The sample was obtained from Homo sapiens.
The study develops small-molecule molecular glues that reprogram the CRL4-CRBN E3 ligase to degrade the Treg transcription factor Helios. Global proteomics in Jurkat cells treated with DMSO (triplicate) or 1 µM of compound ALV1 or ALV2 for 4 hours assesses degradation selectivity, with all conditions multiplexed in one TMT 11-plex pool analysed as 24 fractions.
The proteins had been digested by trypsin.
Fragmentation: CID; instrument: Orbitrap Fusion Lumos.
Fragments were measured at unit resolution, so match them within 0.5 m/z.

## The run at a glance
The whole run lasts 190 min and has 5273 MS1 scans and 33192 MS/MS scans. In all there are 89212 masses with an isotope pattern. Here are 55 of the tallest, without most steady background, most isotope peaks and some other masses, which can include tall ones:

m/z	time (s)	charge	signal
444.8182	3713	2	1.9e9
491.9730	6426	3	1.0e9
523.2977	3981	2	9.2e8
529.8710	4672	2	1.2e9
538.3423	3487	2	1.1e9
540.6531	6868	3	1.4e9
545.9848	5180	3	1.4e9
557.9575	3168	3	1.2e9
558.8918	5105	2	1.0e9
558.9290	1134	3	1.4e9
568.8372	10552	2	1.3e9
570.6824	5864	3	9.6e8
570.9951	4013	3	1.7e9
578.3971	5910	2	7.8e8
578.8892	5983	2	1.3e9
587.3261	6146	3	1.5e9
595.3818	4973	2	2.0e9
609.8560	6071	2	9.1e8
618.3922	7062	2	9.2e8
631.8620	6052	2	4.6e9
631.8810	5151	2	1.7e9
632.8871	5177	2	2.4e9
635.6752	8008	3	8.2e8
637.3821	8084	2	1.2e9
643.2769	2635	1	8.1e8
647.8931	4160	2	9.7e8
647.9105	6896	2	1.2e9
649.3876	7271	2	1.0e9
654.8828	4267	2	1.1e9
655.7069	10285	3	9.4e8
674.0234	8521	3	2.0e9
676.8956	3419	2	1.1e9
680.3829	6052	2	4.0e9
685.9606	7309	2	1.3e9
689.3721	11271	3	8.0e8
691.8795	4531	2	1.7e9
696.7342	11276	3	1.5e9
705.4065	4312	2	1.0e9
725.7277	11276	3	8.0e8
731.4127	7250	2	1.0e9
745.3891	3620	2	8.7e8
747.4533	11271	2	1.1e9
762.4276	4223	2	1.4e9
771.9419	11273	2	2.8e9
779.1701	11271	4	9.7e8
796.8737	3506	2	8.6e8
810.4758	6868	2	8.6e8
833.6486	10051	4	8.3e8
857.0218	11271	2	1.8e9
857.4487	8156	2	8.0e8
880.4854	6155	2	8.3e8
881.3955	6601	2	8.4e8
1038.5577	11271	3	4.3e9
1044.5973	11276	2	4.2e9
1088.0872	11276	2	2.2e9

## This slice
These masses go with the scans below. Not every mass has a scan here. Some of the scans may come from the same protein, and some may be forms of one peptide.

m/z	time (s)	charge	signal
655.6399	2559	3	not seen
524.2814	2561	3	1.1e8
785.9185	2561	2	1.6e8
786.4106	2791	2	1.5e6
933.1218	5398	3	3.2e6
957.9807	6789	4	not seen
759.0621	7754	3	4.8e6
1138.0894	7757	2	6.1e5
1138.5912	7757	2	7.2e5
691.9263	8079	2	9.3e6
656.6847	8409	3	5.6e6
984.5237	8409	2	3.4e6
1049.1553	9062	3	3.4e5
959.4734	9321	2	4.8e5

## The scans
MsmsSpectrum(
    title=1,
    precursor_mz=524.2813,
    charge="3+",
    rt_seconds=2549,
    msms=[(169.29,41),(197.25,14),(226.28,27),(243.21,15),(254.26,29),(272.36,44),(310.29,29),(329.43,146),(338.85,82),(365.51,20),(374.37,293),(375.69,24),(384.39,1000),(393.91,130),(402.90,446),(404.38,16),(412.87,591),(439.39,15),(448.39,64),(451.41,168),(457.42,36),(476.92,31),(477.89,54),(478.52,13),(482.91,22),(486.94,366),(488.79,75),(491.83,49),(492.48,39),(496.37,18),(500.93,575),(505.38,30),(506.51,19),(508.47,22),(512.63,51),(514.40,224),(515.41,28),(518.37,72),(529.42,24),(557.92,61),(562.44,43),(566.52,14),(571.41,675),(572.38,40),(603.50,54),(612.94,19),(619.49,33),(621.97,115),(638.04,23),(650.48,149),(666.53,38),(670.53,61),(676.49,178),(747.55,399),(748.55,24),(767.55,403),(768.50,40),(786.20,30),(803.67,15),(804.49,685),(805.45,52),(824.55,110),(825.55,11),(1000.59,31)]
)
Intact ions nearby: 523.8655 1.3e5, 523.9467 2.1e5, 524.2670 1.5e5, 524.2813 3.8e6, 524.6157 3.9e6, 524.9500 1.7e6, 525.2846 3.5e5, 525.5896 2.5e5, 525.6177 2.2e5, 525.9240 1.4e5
Fragment assignments:
ion	m/z
y2-18	254.26
y2	272.36
y3	329.43
b5^2+	338.85
b6^2+	374.37
y8^2+	384.39
b7-18^2+	393.91
b7^2+	402.90
y9^2+	412.87
y10^2+	448.39
b8^2+	451.41
y4	457.42
y11^2+	476.92
b9^2+	500.93
y12^2+	505.38
y5	514.40
y5 13C	515.41
b10^2+	529.42
b11^2+	557.92
b3	562.44
y6	571.41
y6 13C	572.38
b4	619.49
b12^2+	621.97
b13^2+	650.48
y7	670.53
b5	676.49
b6	747.55
b6 13C	748.55
y8	767.55
y8 13C	768.50
b7	804.49
b7 13C	805.45
y9	824.55
y9 13C	825.55
b9	1000.59
Best candidate: (tmt)-FGQGGAGPVGGQGPR [very strong, 99%]

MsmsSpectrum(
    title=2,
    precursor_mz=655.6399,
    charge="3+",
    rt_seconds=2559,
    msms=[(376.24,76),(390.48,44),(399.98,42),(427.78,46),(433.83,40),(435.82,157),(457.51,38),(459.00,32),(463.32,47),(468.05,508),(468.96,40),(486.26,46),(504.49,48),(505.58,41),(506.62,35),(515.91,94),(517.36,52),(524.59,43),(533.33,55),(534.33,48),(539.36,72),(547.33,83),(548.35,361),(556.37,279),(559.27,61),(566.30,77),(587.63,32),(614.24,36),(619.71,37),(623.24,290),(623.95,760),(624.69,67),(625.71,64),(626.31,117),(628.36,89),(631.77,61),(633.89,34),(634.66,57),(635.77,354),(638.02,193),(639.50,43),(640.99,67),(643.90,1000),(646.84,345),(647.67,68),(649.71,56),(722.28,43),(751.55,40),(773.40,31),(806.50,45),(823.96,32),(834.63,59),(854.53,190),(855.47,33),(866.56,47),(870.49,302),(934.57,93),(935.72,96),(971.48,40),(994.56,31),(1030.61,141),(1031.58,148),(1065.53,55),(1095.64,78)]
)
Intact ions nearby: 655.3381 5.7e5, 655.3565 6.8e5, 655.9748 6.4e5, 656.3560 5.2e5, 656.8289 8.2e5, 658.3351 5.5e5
Fragment assignments:
ion	m/z
y8^2+	435.82
y5	463.32
y9^2+	486.26
b8^2+	548.35
b3	559.27
y6	626.31
y7	773.40
b6	866.56
y8	870.49
y9	971.48
b7	994.56
b8	1095.64
Best candidate: (tmt)-TPMYGSQTPM(ox)YGSGSR [strong, 90%]

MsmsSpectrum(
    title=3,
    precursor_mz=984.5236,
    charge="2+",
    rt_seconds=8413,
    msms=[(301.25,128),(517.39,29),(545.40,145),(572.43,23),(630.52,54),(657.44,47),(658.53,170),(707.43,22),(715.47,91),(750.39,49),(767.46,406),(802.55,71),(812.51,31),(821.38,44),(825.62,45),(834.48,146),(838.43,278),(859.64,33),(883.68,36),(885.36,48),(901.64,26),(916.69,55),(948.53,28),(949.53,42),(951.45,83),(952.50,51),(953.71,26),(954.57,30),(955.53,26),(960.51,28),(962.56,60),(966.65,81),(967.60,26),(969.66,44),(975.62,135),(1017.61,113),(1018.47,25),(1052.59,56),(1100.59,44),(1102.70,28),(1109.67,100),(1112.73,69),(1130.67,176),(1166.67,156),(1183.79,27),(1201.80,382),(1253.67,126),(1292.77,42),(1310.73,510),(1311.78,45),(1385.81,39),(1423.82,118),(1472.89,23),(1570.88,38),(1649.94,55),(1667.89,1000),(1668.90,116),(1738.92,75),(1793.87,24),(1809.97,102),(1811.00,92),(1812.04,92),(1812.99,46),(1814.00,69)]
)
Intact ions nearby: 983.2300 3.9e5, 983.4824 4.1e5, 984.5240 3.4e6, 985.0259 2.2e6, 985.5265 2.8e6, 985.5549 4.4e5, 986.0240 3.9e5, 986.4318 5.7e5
Fragment assignments:
ion	m/z
b1	301.25
a3	517.39
b3	545.40
a4	630.52
b4	658.53
b5	715.47
y7-17	750.39
y7	767.46
b6	802.55
y8-17	821.38
y17-18^2+	825.62
y17^2+	834.48
y8	838.43
b7	859.64
b8	916.69
y9	951.45
y9 13C	952.50
prec-18^2+	975.62
b9	1017.61
b9 13C	1018.47
y10	1052.59
a10	1102.70
y11	1109.67
b10-18	1112.73
b10	1130.67
y12	1166.67
b11-18	1183.79
b11	1201.80
y13	1253.67
y14-18	1292.77
y14	1310.73
y14 13C	1311.78
b13	1385.81
y15	1423.82
b14	1472.89
y16	1570.88
y17-18	1649.94
y17	1667.89
y17 13C	1668.90
b17	1793.87
Best candidate: (tmt)-APFLGSGGTIAPSSFSSR [very strong, 99%]

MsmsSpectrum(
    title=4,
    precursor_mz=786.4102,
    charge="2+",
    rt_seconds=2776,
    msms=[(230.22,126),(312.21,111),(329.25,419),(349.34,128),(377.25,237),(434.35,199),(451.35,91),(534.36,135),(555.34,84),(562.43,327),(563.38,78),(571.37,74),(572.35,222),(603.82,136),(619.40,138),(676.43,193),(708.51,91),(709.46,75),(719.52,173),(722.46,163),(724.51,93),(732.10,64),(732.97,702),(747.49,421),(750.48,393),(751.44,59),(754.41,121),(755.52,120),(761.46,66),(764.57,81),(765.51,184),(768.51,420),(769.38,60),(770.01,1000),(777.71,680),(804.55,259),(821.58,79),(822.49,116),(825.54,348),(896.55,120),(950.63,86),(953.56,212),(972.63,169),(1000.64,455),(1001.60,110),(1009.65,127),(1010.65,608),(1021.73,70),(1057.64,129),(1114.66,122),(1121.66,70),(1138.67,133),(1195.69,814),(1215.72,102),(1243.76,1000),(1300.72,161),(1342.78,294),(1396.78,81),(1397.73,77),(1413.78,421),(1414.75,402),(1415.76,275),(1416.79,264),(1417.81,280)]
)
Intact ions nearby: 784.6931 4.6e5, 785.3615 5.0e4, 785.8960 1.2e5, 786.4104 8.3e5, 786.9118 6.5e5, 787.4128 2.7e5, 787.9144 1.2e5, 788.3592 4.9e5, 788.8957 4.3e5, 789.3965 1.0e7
Against scan 1, the neutral mass is about 0.98 Da heavier. The peaks in common include scan 1's b3, b4, b5, b6, b7, b9 and y3.
Fragment assignments:
ion	m/z
y3-17	312.21
y3	329.25
a1	349.34
b1	377.25
b2	434.35
a3	534.36
y6-17	555.34
b3	562.43
b3 13C	563.38
y6	572.35
b4	619.40
b5	676.43
a6	719.52
b6	747.49
y8	768.51
y8 13C	769.38
prec-18^2+	777.71
b7	804.55
y9	825.54
y10	896.55
y11	953.56
a9	972.63
b9	1000.64
b9 13C	1001.60
y12	1010.65
b10	1057.64
b11	1114.66
y13-17	1121.66
y13	1138.67
y14	1195.69
a12	1215.72
b12	1243.76
b13	1300.72
Best candidate: (tmt)-FGQGGAGPVGGQ(deam)GPR [very strong, 99%]

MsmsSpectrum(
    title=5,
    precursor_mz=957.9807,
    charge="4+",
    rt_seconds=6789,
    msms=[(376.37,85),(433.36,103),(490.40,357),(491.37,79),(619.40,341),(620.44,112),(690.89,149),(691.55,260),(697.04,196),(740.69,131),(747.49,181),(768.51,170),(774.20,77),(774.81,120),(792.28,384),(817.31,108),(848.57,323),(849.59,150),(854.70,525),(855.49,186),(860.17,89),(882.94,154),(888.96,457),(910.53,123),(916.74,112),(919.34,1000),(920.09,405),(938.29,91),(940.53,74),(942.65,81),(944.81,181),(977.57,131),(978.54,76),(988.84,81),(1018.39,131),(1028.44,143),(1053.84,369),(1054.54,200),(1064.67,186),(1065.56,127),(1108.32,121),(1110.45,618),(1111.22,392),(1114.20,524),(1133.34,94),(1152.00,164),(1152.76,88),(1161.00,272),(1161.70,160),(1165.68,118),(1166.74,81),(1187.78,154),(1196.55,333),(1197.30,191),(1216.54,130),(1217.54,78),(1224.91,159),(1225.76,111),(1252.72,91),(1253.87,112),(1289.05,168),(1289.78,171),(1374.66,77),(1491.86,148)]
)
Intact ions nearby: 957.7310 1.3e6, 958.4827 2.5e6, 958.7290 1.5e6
Fragment assignments:
ion	m/z
y1	376.37
y2	433.36
y3	490.40
y3 13C	491.37
y4	619.40
y4 13C	620.44
y11^2+	690.89
b10^2+	691.55
y5	747.49
y6	848.57
y6 13C	849.59
b14^2+	919.34
y7	977.57
y7 13C	978.54
b17^2+	1053.84
y8	1064.67
y8 13C	1065.56
b18^2+	1110.45
b19^2+	1161.00
y9	1165.68
y9 13C	1166.74
b20-18^2+	1187.78
b20^2+	1196.55
y22^2+	1224.91
y10	1252.72
Best candidate: (tmt)-LLQ(deam)HPSIC(cam)SDPTEEPTALTAGQSTSETQEGGK(tmt) [strong, 85%]; else (tmt)-LLQHPSIC(cam)SDPTEEPTALTAGQSTSETQEGGK(tmt) with an M+1 precursor [very weak, 5%]
The extra dalton could be deamidation or an isotope peak.

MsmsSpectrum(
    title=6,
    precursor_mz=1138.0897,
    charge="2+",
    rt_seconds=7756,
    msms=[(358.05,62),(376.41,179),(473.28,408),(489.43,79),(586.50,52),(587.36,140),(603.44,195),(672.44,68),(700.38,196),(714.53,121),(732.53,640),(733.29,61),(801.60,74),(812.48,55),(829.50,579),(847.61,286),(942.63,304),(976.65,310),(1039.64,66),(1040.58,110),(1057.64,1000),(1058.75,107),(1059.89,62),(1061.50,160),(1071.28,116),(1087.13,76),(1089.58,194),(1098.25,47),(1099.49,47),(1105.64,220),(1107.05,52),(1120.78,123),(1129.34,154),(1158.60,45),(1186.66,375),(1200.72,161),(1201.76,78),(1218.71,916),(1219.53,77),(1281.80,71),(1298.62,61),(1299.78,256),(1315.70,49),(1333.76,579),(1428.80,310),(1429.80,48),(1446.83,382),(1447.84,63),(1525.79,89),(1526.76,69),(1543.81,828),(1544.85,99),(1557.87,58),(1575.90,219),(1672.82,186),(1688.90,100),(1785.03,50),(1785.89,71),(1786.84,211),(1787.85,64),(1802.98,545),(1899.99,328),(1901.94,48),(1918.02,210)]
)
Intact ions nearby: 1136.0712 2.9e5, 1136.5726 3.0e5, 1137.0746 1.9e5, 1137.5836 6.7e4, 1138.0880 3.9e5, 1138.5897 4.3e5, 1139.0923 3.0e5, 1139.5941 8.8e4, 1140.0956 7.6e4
Fragment assignments:
ion	m/z
y1	376.41
b2	473.28
y2	489.43
y3-17	586.50
b3	587.36
y3	603.44
a4	672.44
b4	700.38
y4-18	714.53
y4	732.53
a5	801.60
b5-17	812.48
b5	829.50
y5	847.61
b6	942.63
y6	976.65
b7-18	1039.64
b7-17	1040.58
b7	1057.64
b7 13C	1058.75
y7	1089.58
prec-18^2+	1129.34
a8	1158.60
b8	1186.66
y8-18	1200.72
y8	1218.71
y8 13C	1219.53
b9-18	1281.80
b9	1299.78
y9-18	1315.70
y9	1333.76
b10	1428.80
y10	1446.83
y10 13C	1447.84
b11-18	1525.79
b11	1543.81
b11 13C	1544.85
y11-18	1557.87
y11	1575.90
b12	1672.82
y12	1688.90
y13-18	1785.03
y13-17	1785.89
b13	1786.84
b13 13C	1787.85
y13	1802.98
b14	1899.99
y14	1918.02
Best candidate: (tmt)-QDNLEIDEIEDENIK(tmt) [very strong, 99%]

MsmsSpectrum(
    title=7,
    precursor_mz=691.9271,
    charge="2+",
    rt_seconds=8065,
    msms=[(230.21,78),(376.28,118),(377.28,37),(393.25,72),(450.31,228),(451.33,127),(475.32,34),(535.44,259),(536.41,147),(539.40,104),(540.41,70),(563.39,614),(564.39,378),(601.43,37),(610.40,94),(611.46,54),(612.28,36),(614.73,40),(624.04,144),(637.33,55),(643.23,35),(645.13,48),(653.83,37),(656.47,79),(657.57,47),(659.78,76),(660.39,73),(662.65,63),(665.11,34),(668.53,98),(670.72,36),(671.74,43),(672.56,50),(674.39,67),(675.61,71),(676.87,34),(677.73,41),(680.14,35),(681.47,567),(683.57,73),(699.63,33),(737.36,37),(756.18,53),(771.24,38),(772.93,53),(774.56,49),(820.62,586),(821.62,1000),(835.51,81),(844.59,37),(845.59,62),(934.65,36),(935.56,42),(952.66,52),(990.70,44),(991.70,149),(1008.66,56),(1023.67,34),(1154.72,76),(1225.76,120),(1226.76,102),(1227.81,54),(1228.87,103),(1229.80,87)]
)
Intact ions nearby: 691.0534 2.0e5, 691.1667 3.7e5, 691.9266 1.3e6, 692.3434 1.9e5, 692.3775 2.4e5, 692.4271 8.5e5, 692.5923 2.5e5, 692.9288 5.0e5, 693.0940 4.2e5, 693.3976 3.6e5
Fragment assignments:
ion	m/z
y1	376.28
y1 13C	377.28
b1	393.25
b2	450.31
a3	535.44
y2	539.40
b3	563.39
y3	610.40
b4	660.39
y5	820.62
b6	844.59
y7	990.70
Best candidate: (tmt)-YGIPLAYK(tmt) [very strong, 99%]

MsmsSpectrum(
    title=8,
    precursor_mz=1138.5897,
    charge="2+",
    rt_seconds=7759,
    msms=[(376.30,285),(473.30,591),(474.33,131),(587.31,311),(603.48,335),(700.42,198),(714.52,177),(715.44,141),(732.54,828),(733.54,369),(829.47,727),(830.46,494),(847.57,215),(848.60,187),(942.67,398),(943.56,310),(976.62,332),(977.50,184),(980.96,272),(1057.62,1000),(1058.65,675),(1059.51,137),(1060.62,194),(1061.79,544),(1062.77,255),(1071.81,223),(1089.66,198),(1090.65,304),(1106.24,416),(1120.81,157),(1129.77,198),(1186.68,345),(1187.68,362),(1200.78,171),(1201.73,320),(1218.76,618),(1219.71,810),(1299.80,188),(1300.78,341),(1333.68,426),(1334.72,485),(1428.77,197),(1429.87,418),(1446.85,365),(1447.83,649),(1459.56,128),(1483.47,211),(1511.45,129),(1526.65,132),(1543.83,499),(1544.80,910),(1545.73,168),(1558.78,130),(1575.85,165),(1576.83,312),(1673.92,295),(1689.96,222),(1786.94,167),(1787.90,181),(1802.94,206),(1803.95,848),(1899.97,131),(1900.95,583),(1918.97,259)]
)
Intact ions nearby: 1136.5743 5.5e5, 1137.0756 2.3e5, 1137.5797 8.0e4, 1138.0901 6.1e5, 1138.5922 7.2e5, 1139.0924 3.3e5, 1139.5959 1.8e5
Fragment assignments:
ion	m/z
y1	376.30
b2	473.30
b2 13C	474.33
b3	587.31
y3	603.48
b4	700.42
y4-18	714.52
y4	732.54
y4 13C	733.54
b5	829.47
b5 13C	830.46
y5	847.57
b6	942.67
y6	976.62
y6 13C	977.50
b7	1057.62
b7 13C	1058.65
y7	1089.66
b8	1186.68
y8-18	1200.78
y8	1218.76
b9	1299.80
y9	1333.68
b10	1428.77
y10	1446.85
b11	1543.83
y11-17	1558.78
y11	1575.85
b13	1786.94
b13 13C	1787.90
y13	1802.94
b14	1899.97
Best candidate: (tmt)-QDNLEIDEIEDENIK(tmt) with an M+1 precursor [very strong, 99%]

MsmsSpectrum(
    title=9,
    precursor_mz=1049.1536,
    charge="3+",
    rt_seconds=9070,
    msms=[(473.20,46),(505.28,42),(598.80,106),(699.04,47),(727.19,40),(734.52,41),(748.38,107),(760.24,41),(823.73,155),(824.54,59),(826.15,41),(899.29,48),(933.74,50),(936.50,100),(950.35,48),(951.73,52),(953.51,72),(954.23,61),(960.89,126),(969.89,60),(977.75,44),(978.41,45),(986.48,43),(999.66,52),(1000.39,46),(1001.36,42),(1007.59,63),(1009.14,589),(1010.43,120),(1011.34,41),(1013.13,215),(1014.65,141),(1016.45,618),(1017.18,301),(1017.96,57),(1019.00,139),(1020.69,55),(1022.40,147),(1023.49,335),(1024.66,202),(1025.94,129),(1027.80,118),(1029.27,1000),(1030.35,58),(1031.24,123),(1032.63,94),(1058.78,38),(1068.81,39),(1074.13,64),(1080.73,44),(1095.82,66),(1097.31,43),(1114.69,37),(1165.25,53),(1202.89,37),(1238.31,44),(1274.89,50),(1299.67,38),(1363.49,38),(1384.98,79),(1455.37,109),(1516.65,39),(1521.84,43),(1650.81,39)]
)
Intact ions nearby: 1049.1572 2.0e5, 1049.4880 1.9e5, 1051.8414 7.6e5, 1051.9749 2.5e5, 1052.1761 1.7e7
Fragment assignments: no assignments
Best candidate: not identified

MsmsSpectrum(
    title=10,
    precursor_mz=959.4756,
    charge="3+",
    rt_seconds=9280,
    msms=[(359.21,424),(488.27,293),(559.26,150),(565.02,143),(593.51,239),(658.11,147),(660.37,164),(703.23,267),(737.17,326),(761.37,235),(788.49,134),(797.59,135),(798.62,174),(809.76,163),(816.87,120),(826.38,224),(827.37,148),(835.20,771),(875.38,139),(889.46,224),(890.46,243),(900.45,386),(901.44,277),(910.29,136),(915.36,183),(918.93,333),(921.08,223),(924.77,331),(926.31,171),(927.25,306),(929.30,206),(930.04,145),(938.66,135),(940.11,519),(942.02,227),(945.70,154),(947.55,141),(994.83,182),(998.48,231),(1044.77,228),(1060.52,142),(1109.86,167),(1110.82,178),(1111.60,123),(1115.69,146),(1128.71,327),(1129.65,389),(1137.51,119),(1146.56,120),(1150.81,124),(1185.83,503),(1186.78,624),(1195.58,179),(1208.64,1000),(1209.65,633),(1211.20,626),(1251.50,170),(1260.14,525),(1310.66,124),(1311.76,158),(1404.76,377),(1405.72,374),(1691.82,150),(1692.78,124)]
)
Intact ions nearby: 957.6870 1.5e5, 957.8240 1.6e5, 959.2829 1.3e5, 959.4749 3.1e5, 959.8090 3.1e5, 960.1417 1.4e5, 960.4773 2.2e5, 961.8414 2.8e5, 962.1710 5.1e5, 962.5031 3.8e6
Fragment assignments:
ion	m/z
y3	359.21
y4	488.27
y5	559.26
y11^2+	565.02
y12^2+	593.51
y13^2+	658.11
y6	660.37
y15^2+	737.17
y7	761.37
b13-98^2+	797.59
y17^2+	835.20
b14^2+	875.38
y8	889.46
b6-98	900.45
b6-98 13C	901.44
b16-98^2+	910.29
prec-98^3+	927.25
y19^2+	940.11
b17-98^2+	945.70
b17^2+	994.83
b6	998.48
b20-98^2+	1110.82
y11	1128.71
b20-18^2+	1150.81
b21^2+ or y24-98^2+	1195.58
b8	1208.64
b8 13C	1209.65
b10	1404.76
b10 13C	1405.72
b13	1691.82
b13 13C	1692.78
Best candidate: (tmt)-C(cam)LS(ph)QSLPLPVSAEGPAAQTTAEPSR [moderate, 70%]; else (tmt)-C(cam)LSQS(ph)LPLPVSAEGPAAQTTAEPSR [very weak, 25%]
The site of the modification is ambiguous.

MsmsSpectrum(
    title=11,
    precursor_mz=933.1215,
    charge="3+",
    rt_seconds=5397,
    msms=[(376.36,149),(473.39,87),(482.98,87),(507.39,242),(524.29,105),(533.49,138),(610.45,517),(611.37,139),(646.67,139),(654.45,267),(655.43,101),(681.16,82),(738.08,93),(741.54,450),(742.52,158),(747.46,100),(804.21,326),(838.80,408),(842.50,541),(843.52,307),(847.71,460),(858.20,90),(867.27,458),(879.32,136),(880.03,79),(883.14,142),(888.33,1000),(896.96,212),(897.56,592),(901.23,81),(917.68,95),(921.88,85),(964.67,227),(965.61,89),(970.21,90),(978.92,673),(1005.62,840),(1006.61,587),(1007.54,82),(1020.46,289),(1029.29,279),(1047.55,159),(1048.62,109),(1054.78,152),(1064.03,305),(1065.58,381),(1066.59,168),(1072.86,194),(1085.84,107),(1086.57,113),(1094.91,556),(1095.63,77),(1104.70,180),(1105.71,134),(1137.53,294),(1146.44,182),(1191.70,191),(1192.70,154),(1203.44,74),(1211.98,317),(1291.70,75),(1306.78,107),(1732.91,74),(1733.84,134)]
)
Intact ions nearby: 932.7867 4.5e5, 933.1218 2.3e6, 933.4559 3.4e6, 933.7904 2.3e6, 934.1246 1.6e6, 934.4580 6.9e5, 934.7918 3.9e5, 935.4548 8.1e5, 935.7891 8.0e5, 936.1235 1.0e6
Fragment assignments:
ion	m/z
y1	376.36
b2	473.39
b6^2+	482.98
y2	507.39
b7^2+	533.49
b3	610.45
b3 13C	611.37
b9^2+	646.67
y3	654.45
y3 13C	655.43
b11-18^2+	738.08
y4	741.54
y4 13C	742.52
b12^2+	804.21
y5	842.50
y5 13C	843.52
b13^2+	847.71
y13-18^2+	858.20
y13^2+	867.27
b14^2+	896.96
y14^2+	917.68
b6	964.67
b6 13C	965.61
b15^2+	978.92
y6	1005.62
y6 13C	1006.61
b16^2+	1029.29
b7-18	1047.55
b7-18 13C	1048.62
b7	1065.58
b7 13C	1066.59
b17^2+	1072.86
y17-18^2+	1085.84
y17^2+	1094.91
y7	1104.70
y7 13C	1105.71
b18^2+	1146.44
y8	1191.70
y8 13C	1192.70
b19-17^2+	1203.44
b19^2+	1211.98
b9	1291.70
y13	1732.91
Best candidate: (tmt)-NEHPQETPESNNSVYTSFMK(tmt) [very strong, 99%]

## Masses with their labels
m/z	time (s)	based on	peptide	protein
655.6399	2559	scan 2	(tmt)-TPMYGSQTPM(ox)YGSGSR	SUPT5H
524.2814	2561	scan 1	(tmt)-FGQGGAGPVGGQGPR	SFPQ
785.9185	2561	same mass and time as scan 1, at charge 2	(tmt)-FGQGGAGPVGGQGPR	SFPQ
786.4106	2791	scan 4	(tmt)-FGQGGAGPVGGQ(deam)GPR	SFPQ
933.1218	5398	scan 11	(tmt)-NEHPQETPESNNSVYTSFMK(tmt)	PRKAG1
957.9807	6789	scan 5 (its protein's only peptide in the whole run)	(tmt)-LLQ(deam)HPSIC(cam)SDPTEEPTALTAGQSTSETQEGGK(tmt)	ABL2 (or a close relative) (rests on one peptide)
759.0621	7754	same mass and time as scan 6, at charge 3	(tmt)-QDNLEIDEIEDENIK(tmt)	NEK1
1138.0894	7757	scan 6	(tmt)-QDNLEIDEIEDENIK(tmt)	NEK1
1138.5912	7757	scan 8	(tmt)-QDNLEIDEIEDENIK(tmt) with an M+1 precursor	NEK1
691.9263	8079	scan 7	(tmt)-YGIPLAYK(tmt)	NEK1
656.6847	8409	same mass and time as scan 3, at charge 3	(tmt)-APFLGSGGTIAPSSFSSR	NEK1
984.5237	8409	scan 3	(tmt)-APFLGSGGTIAPSSFSSR	NEK1
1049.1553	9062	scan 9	unknown	-
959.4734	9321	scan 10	(tmt)-C(cam)LS(ph)QSLPLPVSAEGPAAQTTAEPSR (site uncertain)	PASK

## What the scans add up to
- Scans 3, 6, 7 and 8: 3 peptides of Serine/threonine-protein kinase Nek1 (NEK1, Q96PY6). These scans cover residues 315-322, 423-440 and 1074-1088 of its 1258 residues.